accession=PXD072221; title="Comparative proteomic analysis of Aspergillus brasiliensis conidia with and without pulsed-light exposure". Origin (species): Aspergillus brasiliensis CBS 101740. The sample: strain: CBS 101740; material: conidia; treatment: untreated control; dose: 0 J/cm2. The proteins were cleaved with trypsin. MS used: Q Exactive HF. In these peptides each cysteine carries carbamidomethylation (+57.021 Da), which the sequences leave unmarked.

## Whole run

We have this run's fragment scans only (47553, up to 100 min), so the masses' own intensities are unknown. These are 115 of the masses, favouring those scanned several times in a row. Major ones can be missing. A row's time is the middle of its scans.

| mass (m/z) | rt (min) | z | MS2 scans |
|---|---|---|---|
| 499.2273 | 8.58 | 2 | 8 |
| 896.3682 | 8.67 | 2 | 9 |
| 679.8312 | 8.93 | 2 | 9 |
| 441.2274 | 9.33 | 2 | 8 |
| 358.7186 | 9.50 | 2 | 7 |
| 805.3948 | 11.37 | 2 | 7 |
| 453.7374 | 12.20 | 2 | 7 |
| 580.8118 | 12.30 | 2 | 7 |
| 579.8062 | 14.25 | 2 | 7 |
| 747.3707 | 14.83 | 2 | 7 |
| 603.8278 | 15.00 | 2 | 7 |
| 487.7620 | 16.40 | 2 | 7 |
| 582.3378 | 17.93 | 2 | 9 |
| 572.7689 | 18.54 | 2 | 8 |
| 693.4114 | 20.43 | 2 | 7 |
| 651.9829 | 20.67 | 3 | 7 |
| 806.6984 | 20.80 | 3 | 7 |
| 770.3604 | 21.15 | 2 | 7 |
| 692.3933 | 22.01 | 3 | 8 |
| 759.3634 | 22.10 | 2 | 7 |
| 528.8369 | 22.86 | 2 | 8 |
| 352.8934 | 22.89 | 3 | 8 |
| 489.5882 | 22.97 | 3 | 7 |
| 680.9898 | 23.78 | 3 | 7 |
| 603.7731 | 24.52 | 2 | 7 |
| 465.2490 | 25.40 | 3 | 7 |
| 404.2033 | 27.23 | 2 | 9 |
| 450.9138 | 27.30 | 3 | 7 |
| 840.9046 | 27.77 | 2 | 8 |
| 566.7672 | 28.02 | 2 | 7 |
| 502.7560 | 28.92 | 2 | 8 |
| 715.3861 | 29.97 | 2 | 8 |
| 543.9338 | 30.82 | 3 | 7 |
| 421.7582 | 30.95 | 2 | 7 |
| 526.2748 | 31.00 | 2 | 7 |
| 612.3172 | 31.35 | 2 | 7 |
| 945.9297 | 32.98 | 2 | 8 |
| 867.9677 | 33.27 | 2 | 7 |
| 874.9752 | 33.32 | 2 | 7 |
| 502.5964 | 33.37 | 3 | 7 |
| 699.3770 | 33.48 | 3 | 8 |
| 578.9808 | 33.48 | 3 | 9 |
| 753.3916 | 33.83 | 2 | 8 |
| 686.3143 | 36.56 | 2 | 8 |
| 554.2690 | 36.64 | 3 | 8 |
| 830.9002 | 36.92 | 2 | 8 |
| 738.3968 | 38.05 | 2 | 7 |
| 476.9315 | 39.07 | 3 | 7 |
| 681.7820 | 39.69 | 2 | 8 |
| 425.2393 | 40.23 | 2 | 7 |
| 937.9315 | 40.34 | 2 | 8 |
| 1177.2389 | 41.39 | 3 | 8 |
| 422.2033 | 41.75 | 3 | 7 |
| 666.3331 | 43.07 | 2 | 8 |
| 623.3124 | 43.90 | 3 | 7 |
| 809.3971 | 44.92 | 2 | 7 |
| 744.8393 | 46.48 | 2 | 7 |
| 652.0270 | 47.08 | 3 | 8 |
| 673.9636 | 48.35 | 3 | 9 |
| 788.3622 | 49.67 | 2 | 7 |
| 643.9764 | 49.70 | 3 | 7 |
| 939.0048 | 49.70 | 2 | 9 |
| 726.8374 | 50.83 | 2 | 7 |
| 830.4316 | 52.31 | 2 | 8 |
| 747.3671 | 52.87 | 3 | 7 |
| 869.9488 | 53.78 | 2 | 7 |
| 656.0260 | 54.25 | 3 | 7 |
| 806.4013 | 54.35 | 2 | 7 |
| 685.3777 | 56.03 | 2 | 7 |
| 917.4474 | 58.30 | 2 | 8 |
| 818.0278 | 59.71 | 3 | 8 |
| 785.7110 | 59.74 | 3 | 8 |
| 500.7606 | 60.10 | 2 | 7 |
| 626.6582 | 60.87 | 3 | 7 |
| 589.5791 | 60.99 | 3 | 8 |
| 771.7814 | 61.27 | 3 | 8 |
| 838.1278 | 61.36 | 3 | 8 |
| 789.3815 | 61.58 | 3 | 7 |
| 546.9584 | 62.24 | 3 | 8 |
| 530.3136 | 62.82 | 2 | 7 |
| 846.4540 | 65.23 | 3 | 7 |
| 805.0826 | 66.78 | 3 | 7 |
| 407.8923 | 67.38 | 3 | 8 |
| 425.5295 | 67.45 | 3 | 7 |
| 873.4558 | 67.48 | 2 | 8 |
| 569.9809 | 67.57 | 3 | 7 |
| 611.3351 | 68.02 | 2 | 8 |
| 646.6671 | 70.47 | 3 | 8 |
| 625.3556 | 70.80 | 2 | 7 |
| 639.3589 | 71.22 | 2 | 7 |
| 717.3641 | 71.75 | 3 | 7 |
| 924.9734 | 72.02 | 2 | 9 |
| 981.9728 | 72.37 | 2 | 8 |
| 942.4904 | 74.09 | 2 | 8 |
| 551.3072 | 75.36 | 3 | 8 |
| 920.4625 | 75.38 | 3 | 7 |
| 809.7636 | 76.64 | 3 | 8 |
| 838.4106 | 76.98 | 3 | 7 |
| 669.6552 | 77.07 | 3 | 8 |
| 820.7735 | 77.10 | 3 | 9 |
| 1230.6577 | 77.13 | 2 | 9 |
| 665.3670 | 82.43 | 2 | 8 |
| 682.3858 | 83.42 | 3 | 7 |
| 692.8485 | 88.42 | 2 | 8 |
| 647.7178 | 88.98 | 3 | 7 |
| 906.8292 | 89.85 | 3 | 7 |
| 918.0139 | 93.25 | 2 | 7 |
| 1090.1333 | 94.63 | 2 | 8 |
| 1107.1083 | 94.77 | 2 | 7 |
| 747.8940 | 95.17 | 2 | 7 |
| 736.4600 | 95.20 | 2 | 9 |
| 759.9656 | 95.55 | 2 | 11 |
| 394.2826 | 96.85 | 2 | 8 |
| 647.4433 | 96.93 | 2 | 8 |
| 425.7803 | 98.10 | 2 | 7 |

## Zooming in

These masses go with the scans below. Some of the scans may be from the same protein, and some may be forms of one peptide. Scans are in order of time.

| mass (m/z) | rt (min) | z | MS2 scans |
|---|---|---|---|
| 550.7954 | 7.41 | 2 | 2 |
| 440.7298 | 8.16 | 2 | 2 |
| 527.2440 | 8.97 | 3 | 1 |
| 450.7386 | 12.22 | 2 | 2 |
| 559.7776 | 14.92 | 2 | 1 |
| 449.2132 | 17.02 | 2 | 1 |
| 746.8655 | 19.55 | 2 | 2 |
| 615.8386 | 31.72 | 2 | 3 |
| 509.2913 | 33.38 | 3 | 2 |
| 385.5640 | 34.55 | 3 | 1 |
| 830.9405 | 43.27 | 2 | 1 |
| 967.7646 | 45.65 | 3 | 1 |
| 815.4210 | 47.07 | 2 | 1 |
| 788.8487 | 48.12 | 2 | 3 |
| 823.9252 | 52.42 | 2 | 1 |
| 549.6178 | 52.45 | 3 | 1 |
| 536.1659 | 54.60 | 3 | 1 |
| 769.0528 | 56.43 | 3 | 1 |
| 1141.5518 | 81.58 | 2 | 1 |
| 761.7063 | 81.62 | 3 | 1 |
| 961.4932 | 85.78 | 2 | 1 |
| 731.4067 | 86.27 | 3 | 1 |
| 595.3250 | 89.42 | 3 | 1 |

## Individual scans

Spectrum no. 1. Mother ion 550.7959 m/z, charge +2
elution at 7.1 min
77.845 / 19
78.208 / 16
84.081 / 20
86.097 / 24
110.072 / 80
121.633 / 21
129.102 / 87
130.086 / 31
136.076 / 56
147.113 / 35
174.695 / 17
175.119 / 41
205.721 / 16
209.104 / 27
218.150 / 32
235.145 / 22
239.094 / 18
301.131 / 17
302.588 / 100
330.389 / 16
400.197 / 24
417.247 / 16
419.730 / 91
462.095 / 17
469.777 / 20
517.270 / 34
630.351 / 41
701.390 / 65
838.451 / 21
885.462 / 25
Marked peaks:
ion	m/z
immonium K-NH3	84.081
immonium L/I	86.097
immonium H	110.072
y1-H2O+	129.102
y1-NH3+	130.086
immonium Y	136.076
y1+	147.113
int HA	209.104
y2+	218.150
a2+	235.145
int YH	301.131
b3+	400.197
y8++	419.730
y5+	517.270
y6+	630.351
y7+	701.390
y8+	838.451
Likeliest peptide: VYHALGNQAK
Chance of being right: 99%
Could also be: none
Source protein: DM2 domain-containing protein (ASPBRDRAFT_155725, A0A1L9UG55)

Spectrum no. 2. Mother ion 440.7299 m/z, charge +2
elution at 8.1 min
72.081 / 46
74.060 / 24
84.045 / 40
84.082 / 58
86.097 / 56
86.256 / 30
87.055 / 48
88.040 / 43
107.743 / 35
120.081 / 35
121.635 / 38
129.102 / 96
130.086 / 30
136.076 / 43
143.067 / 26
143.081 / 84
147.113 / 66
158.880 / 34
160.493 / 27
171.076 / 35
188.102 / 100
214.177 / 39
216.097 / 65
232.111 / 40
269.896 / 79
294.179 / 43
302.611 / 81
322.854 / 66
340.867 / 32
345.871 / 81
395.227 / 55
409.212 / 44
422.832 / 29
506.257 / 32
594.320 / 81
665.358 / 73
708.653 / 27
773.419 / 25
Marked peaks:
ion	m/z
immonium T	74.060
immonium Q-NH3	84.045
immonium K-NH3	84.082
a1+	87.055
immonium F	120.081
y1-H2O+	129.102
y1-NH3+	130.086
y1+	147.113
a2+	188.102
b2+	216.097
y2+	294.179
y3+	395.227
y4-NH3+	506.257
y5+	594.320
y6+	665.358
Likeliest peptide: NTAAQTFK
Chance of being right: 99%
Could also be: none
Source protein: 60S ribosomal protein L7A (ASPBRDRAFT_73682, A0A1L9UNP3)

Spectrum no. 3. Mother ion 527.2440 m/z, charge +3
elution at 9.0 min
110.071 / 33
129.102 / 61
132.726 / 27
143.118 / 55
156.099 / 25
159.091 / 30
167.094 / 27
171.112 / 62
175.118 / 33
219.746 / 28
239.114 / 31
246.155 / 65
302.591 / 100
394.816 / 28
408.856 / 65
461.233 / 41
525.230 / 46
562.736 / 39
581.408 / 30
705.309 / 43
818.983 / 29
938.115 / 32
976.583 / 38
Marked peaks:
ion	m/z
immonium H	110.071
a2+	143.118
immonium W	159.091
b2+	171.112
y1+	175.118
y2+	246.155
y10++	562.736
y12++	705.309
Likeliest peptide: AVVWAHNSHCGDAR
Chance of being right: 85%
Could also be: something else (15%)
Source protein: Erythromycin esterase (ASPBRDRAFT_129440, A0A1L9UFT1)

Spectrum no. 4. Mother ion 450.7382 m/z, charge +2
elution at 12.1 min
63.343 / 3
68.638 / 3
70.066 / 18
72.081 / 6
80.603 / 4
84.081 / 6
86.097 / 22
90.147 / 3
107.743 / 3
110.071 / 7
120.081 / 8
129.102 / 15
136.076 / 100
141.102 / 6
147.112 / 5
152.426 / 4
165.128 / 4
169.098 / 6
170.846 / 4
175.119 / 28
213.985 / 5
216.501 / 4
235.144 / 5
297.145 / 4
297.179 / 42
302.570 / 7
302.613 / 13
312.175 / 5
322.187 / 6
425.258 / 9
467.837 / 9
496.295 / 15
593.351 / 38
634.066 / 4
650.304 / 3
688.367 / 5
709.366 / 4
Marked peaks:
ion	m/z
immonium P	70.066
immonium L/I	86.097
immonium H	110.071
immonium Y	136.076
int PA-CO	141.102
int PA	169.098
y1+	175.119
y5++	297.179
y2+	312.175
int AIH	322.187
y3+	425.258
y4+	496.295
y5+	593.351
Likeliest peptide: SGYPAIHR
Chance of being right: 99%
Could also be: none
Source protein: Glutathione S-transferase omega-like 2 (ASPBRDRAFT_59296, A0A1L9U5A7)

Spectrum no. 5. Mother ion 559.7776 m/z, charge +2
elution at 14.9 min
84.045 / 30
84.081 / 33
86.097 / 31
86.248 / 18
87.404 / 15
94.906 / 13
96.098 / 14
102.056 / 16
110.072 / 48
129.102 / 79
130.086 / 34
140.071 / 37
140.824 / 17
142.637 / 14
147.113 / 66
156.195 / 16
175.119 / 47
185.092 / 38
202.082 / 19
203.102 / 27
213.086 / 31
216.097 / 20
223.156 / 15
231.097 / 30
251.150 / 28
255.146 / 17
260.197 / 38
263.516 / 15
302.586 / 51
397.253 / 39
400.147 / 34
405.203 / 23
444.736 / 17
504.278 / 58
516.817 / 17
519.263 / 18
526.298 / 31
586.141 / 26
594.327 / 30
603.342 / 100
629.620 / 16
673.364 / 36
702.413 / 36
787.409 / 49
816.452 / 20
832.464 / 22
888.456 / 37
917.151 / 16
Marked peaks:
ion	m/z
immonium E-H2O	84.045
immonium K-NH3	84.081
immonium L/I	86.097
a1+	102.056
immonium H	110.072
y1-H2O+	129.102
y1-NH3+	130.086
y1+	147.113
a2+	203.102
b2-H2O+	213.086
b2+	231.097
y2+	260.197
y3+	397.253
y7++	444.736
y4+	526.298
y5+	673.364
y6+	787.409
y7+	888.456
Likeliest peptide: ETTNFEHIK
Chance of being right: 99%
Could also be: none
Source protein: Glutathione S-transferase omega-like 2 (ASPBRDRAFT_59296, A0A1L9U5A7)

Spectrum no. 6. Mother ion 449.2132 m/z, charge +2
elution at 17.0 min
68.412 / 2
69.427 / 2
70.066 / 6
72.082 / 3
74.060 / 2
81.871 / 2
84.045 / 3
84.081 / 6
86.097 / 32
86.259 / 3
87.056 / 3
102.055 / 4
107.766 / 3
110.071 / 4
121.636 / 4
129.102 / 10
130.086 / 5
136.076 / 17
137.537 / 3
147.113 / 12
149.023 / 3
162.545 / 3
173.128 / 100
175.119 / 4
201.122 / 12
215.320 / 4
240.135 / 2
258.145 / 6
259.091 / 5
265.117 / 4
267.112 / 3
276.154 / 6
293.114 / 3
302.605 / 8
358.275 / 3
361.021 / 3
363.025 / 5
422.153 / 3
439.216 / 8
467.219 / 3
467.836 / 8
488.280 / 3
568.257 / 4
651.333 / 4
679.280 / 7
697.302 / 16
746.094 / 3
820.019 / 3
Marked peaks:
ion	m/z
immonium E-H2O	84.045
immonium K-NH3	84.081
immonium L/I	86.097
immonium E	102.055
y1-H2O+	129.102
y1-NH3+	130.086
immonium Y	136.076
y1+	147.113
a2+	173.128
b2+	201.122
y2-H2O+	258.145
int EE	259.091
int EY-CO	265.117
y2+	276.154
int EY	293.114
int EEY	422.153
y3+	439.216
y4+	568.257
y5-H2O+	679.280
y5+	697.302
Likeliest peptide: SLEEYEK
Chance of being right: 99%
Could also be: none
Source protein: DM2 domain-containing protein (ASPBRDRAFT_155725, A0A1L9UG55)

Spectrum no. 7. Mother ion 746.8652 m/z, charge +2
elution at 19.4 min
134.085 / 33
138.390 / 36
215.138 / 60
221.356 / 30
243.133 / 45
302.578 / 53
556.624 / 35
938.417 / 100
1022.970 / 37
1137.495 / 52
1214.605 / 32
Marked peaks:
ion	m/z
a2+	215.138
b2+	243.133
y10+	938.417
y12+	1137.495
Likeliest peptide: EILAQGTGSSEASSR
Chance of being right: 60%
Could also be: something else (40%)
Source protein: DM2 domain-containing protein (ASPBRDRAFT_155725, A0A1L9UG55), if the peptide is right

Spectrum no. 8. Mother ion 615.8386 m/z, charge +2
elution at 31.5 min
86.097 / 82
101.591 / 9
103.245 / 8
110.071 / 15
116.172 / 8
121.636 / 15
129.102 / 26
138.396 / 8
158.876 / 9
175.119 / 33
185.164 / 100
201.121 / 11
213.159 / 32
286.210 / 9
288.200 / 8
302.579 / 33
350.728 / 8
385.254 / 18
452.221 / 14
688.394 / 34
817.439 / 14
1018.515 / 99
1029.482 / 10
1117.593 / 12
Marked peaks:
ion	m/z
immonium L/I	86.097
y1+	175.119
a2+	185.164
b2+	213.159
y2+	288.200
y6+	688.394
y7+	817.439
y9+	1018.515
y10+	1117.593
Likeliest peptide: IVSNESAEIIR
Chance of being right: 99%
Could also be: none
Source protein: Glutathione S-transferase omega-like 2 (ASPBRDRAFT_59296, A0A1L9U5A7)

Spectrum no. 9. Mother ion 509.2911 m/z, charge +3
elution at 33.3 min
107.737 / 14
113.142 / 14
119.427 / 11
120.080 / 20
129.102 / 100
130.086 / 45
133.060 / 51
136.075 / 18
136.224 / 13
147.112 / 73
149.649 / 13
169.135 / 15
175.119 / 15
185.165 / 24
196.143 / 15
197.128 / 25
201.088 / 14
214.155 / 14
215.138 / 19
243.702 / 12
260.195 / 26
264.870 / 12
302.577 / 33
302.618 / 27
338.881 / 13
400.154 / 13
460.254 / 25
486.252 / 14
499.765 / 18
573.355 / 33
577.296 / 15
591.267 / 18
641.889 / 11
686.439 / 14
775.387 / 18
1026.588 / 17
Marked peaks:
ion	m/z
y1-H2O+	129.102
y1-NH3+	130.086
y1+	147.112
y2+	260.195
y5+	573.355
b10++	577.296
y11++	641.889
y6+	686.439
y9+	1026.588
Likeliest peptide: DQKKPNEIAELIK
Chance of being right: 99%
Could also be: none
Source protein: DM2 domain-containing protein (ASPBRDRAFT_155725, A0A1L9UG55)

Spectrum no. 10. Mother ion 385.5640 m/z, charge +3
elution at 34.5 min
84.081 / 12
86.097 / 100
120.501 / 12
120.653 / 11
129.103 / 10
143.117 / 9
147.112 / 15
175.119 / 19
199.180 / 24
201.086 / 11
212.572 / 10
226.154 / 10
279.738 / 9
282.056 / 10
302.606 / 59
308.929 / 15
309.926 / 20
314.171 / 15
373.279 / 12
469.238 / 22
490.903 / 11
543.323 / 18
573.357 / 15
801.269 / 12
Marked peaks:
ion	m/z
immonium K-NH3	84.081
immonium L/I	86.097
y1-H2O+	129.103
y1+	147.112
b2+	226.154
int EIA	314.171
y3+	373.279
b4+	469.238
y5+	573.357
Likeliest peptide: KPNEIAELIK
Chance of being right: 99%
Could also be: none
Source protein: DM2 domain-containing protein (ASPBRDRAFT_155725, A0A1L9UG55)

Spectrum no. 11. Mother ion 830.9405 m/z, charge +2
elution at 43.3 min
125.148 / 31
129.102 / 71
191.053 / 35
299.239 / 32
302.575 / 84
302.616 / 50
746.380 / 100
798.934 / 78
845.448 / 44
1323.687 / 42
Marked peaks:
ion	m/z
a3+	299.239
y6+	746.380
y7+	845.448
Likeliest peptide: KVVDNM[Oxidation]IVPEFTPR
Chance of being right: 60%
Could also be: something else (40%)
Source protein: Glutathione S-transferase omega-like 2 (ASPBRDRAFT_59296, A0A1L9U5A7), if the peptide is right

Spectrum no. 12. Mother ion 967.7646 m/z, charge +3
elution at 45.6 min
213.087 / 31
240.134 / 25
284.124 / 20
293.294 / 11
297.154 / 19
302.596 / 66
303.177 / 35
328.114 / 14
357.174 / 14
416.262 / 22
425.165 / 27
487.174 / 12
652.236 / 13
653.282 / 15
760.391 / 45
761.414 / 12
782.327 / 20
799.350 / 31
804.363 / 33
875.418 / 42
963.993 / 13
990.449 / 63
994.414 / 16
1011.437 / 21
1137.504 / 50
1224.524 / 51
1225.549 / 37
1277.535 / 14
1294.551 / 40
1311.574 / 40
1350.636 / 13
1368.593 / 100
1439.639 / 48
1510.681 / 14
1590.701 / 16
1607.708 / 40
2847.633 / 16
Marked peaks:
ion	m/z
int PD	213.087
int APA	240.134
int PDA	284.124
int PAAG	297.154
y2+	303.177
int DPD	328.114
y3+	416.262
int PDPD	425.165
int NENE	487.174
b6-NH3+	653.282
y6+	760.391
b7-NH3+	782.327
b7+	799.350
y15++	804.363
y7+	875.418
y8+	990.449
b9-NH3+	994.414
b9+	1011.437
y9+	1137.504
b12-NH3+	1277.535
b12+	1294.551
y11+	1311.574
y12+	1368.593
y13+	1439.639
y14+	1510.681
b16+	1590.701
y15+	1607.708
Likeliest peptide: IQANENEPDPDAPAAGSSFDDSQEIQR
Chance of being right: 99%
Could also be: none
Source protein: Glutathione S-transferase omega-like 2 (ASPBRDRAFT_59296, A0A1L9U5A7)

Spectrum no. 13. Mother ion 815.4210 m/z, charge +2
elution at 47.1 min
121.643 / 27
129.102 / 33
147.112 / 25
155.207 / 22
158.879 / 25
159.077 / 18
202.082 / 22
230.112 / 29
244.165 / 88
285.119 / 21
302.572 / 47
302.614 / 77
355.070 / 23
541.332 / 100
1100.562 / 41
Marked peaks:
ion	m/z
y1-H2O+	129.102
y1+	147.112
b2+	202.082
int TQ	230.112
y2+	244.165
b3-H2O+	285.119
y5+	541.332
y10+	1100.562
Likeliest peptide: SNTQVDETTLPSIPK
Chance of being right: 90%
Could also be: none
Source protein: PSP proline-rich domain-containing protein (ASPBRDRAFT_156958, A0A1L9UC33)

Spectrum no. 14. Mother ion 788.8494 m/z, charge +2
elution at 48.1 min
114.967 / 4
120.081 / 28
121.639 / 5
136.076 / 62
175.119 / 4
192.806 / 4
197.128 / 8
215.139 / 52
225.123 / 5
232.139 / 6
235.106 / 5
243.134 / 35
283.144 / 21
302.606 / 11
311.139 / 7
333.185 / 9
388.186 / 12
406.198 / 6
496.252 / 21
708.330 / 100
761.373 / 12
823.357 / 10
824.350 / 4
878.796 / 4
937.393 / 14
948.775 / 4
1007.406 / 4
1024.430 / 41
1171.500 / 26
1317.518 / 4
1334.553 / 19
Marked peaks:
ion	m/z
immonium F	120.081
immonium Y	136.076
y1+	175.119
a2+	215.139
b2-H2O+	225.123
y2+	232.139
int FS	235.106
b2+	243.134
int YF-CO	283.144
int YF	311.139
y3+	333.185
b3-H2O+	388.186
b3+	406.198
y4+	496.252
y6+	708.330
y7+	823.357
y8+	937.393
y9-NH3+	1007.406
y9+	1024.430
y10+	1171.500
y11-NH3+	1317.518
y11+	1334.553
Likeliest peptide: EIYFSNDPDYTGR
Chance of being right: 99%
Could also be: none
Source protein: Glutathione S-transferase omega-like 2 (ASPBRDRAFT_59296, A0A1L9U5A7)

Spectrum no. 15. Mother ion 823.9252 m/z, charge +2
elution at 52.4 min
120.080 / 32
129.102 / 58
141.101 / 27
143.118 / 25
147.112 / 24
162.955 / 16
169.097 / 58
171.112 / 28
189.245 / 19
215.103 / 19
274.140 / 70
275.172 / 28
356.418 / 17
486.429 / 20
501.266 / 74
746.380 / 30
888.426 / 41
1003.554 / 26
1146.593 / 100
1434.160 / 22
Marked peaks:
ion	m/z
y1-H2O+	129.102
a2+	143.118
y1+	147.112
b2+	171.112
y3+	275.172
y5+	501.266
b10+	1146.593
Likeliest peptide: AVVDYLDRVDPEAGK
Chance of being right: 90%
Could also be: none
Source protein: Erythromycin esterase (ASPBRDRAFT_129440, A0A1L9UFT1)

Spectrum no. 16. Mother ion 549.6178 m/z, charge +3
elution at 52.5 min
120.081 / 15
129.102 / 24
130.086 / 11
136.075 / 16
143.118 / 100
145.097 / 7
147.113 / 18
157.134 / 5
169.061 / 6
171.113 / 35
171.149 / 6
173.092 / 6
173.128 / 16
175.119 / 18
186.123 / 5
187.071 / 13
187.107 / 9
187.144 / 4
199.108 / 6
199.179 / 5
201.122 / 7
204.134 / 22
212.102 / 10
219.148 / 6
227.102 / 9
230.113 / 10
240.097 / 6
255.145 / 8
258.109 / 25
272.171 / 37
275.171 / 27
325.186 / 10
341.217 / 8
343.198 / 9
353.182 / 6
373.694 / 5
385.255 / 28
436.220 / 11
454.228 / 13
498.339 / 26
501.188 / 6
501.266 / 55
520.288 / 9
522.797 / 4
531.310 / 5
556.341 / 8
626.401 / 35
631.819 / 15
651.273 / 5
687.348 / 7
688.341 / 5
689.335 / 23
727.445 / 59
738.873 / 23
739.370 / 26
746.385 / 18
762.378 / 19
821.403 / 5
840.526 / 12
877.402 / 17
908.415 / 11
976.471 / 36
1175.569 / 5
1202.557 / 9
The same neutral mass as scan 15, at another charge and at about the same time. Recurring here: that scan's b2+, y1+, y3+ and y5+.
Marked peaks:
ion	m/z
y1-H2O+	129.102
y1-NH3+	130.086
immonium Y	136.075
a2+	143.118
y1+	147.113
b2+	171.113
y2-H2O+	186.123
y2-NH3+	187.107
y2+	204.134
y3+	275.171
y5+	501.266
y11++	631.819
y12++	689.335
y13++	738.873
y13++ isotope	739.370
Likeliest peptide: AVVDYLDRVDPEAGK
Chance of being right: 99%
Could also be: none
Source protein: Erythromycin esterase (ASPBRDRAFT_129440, A0A1L9UFT1)
Probably mixed in: EGALTQILPR/2 at m/z 549.32, with y1+ 175.119, b2+ 187.071, b3+ 258.109, y2+ 272.171, y3+ 385.255, y4+ 498.339, y5+ 626.401, y6+ 727.445, y7+ 840.526

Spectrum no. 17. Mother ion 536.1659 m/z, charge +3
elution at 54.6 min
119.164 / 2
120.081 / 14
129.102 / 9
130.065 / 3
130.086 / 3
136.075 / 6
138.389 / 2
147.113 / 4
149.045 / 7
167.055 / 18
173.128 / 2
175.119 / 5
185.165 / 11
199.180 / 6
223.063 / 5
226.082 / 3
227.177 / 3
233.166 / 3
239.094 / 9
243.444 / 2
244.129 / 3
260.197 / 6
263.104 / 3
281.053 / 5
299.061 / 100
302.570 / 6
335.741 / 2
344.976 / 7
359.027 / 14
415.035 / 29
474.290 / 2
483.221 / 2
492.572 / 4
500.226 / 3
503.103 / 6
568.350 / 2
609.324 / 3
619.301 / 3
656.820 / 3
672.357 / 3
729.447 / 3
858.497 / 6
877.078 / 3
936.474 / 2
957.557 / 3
Marked peaks: no ion series assigned
Likeliest peptide: no reliable match

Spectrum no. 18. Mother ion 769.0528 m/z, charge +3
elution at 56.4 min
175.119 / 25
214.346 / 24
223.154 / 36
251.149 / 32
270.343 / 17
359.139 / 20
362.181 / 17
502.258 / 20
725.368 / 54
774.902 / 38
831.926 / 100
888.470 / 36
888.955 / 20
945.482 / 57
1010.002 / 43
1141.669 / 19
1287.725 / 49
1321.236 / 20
Marked peaks:
ion	m/z
y1+	175.119
y4+	502.258
y12++	725.368
y13++	774.902
y14++	831.926
y15++	888.470
y16++	945.482
y17++	1010.002
Likeliest peptide: ASQENLNVTFSLVRDETPER
Chance of being right: 90%
Could also be: none
Source protein: DM2 domain-containing protein (ASPBRDRAFT_155725, A0A1L9UG55)

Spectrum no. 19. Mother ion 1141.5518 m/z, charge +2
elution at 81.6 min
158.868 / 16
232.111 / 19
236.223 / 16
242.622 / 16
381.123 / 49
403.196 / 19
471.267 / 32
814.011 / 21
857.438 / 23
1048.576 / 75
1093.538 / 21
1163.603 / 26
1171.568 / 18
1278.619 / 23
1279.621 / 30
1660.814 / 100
Marked peaks:
ion	m/z
b3+	381.123
y10+	1048.576
y11+	1163.603
y12+	1278.619
y12+ isotope	1279.621
y15+	1660.814
Likeliest peptide: YGCLQPWVDDPTAYGLASLR
Chance of being right: 90%
Could also be: none
Source protein: Erythromycin esterase (ASPBRDRAFT_129440, A0A1L9UFT1)

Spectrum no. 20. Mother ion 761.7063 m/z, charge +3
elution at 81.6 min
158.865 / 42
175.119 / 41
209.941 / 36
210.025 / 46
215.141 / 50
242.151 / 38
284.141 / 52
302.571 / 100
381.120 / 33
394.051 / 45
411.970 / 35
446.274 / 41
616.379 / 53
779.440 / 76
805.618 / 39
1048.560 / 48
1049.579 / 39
Marked peaks:
ion	m/z
y1+	175.119
int GLA	242.151
b3+	381.120
y4+	446.274
y6+	616.379
y7+	779.440
y10+	1048.560
Likeliest peptide: YGCLQPWVDDPTAYGLASLR selected as M+1
Chance of being right: 90%
Could also be: none
Source protein: Erythromycin esterase (ASPBRDRAFT_129440, A0A1L9UFT1)

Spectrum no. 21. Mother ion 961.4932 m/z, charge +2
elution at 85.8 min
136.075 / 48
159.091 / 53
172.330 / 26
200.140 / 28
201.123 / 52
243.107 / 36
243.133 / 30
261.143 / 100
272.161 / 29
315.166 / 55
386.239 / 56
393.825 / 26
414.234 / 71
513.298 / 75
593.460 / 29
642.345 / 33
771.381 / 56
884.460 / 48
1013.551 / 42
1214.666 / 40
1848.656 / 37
Marked peaks:
ion	m/z
immonium Y	136.075
b2+	201.123
int NQ	243.107
y2-H2O+	243.133
y2+	261.143
int ASL	272.161
b3+	315.166
a4+	386.239
b4+	414.234
b5+	513.298
b6+	642.345
b7+	771.381
b8+	884.460
Likeliest peptide: LSNVVEELYTNQASLLE
Chance of being right: 99%
Could also be: none
Source protein: DM2 domain-containing protein (ASPBRDRAFT_155725, A0A1L9UG55)

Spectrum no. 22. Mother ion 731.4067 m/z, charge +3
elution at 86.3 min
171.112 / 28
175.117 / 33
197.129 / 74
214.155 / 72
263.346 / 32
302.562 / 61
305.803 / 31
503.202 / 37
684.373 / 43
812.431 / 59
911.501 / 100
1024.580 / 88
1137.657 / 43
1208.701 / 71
Marked peaks:
ion	m/z
int VA	171.112
y1+	175.117
a2+	214.155
y6+	684.373
y7+	812.431
y8+	911.501
y9+	1024.580
y10+	1137.657
y11+	1208.701
Likeliest peptide: QIATLDDQVALIVQALTHSR
Chance of being right: 90%
Could also be: none
Source protein: DM2 domain-containing protein (ASPBRDRAFT_155725, A0A1L9UG55)

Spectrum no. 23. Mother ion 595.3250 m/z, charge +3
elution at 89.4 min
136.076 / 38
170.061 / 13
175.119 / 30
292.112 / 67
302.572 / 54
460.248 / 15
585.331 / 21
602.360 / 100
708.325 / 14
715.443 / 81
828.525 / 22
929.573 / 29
Marked peaks:
ion	m/z
immonium Y	136.076
y1+	175.119
y5-NH3+	585.331
y5+	602.360
y6+	715.443
y7+	828.525
y8+	929.573
Likeliest peptide: QTYYDALTLINSLLR
Chance of being right: 90%
Could also be: none
Source protein: DM2 domain-containing protein (ASPBRDRAFT_155725, A0A1L9UG55)

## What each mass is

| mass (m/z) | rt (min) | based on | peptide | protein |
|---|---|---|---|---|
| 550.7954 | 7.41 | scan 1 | VYHALGNQAK | DM2 domain-containing protein (A0A1L9UG55) |
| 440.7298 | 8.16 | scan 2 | NTAAQTFK | 60S ribosomal protein L7A (A0A1L9UNP3) |
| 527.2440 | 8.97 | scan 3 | AVVWAHNSHCGDAR | Erythromycin esterase (A0A1L9UFT1) |
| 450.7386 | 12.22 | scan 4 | SGYPAIHR | Glutathione S-transferase omega-like 2 (A0A1L9U5A7) |
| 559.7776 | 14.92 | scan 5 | ETTNFEHIK | Glutathione S-transferase omega-like 2 (A0A1L9U5A7) |
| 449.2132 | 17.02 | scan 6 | SLEEYEK | DM2 domain-containing protein (A0A1L9UG55) |
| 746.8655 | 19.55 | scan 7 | EILAQGTGSSEASSR (uncertain) | DM2 domain-containing protein (A0A1L9UG55), if the peptide is right |
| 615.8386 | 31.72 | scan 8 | IVSNESAEIIR | Glutathione S-transferase omega-like 2 (A0A1L9U5A7) |
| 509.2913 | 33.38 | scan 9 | DQKKPNEIAELIK | DM2 domain-containing protein (A0A1L9UG55) |
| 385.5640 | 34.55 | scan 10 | KPNEIAELIK | DM2 domain-containing protein (A0A1L9UG55) |
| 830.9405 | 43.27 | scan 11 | KVVDNM[Oxidation]IVPEFTPR (uncertain) | Glutathione S-transferase omega-like 2 (A0A1L9U5A7), if the peptide is right |
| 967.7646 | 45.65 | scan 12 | IQANENEPDPDAPAAGSSFDDSQEIQR | Glutathione S-transferase omega-like 2 (A0A1L9U5A7) |
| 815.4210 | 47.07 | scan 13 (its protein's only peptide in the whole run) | SNTQVDETTLPSIPK | PSP proline-rich domain-containing protein (A0A1L9UC33) (rests on one peptide) |
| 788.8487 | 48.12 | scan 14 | EIYFSNDPDYTGR | Glutathione S-transferase omega-like 2 (A0A1L9U5A7) |
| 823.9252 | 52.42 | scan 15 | AVVDYLDRVDPEAGK | Erythromycin esterase (A0A1L9UFT1) |
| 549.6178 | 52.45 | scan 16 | AVVDYLDRVDPEAGK | Erythromycin esterase (A0A1L9UFT1) |
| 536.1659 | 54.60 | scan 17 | unknown | - |
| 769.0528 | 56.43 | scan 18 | ASQENLNVTFSLVRDETPER | DM2 domain-containing protein (A0A1L9UG55) |
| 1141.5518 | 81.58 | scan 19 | YGCLQPWVDDPTAYGLASLR | Erythromycin esterase (A0A1L9UFT1) |
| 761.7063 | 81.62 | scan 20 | YGCLQPWVDDPTAYGLASLR selected as M+1 | Erythromycin esterase (A0A1L9UFT1) |
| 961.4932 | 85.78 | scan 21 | LSNVVEELYTNQASLLE | DM2 domain-containing protein (A0A1L9UG55) |
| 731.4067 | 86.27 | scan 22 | QIATLDDQVALIVQALTHSR | DM2 domain-containing protein (A0A1L9UG55) |
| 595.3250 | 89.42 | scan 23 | QTYYDALTLINSLLR | DM2 domain-containing protein (A0A1L9UG55) |

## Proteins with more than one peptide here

- Scans 1, 6, 9, 10, 18, 21, 22 and 23: 8 peptides of DM2 domain-containing protein (ASPBRDRAFT_155725, A0A1L9UG55). These scans cover residues 60-72, 142-156, 177-186, 299-305, 408-424, 742-761 and 888-907 of its 986 residues. Scan 7 may belong here too.
- Scans 3, 15, 16, 19 and 20: 3 peptides of Erythromycin esterase (ASPBRDRAFT_129440, A0A1L9UFT1). These scans cover residues 163-177, 183-202 and 288-301 of its 459 residues.
- Scans 4, 5, 8, 12 and 14: 5 peptides of Glutathione S-transferase omega-like 2 (ASPBRDRAFT_59296, A0A1L9U5A7). These scans cover residues 775-801, 1227-1239, 1253-1263, 1381-1388 and 1402-1410 of its 1447 residues. Scan 11 may belong here too.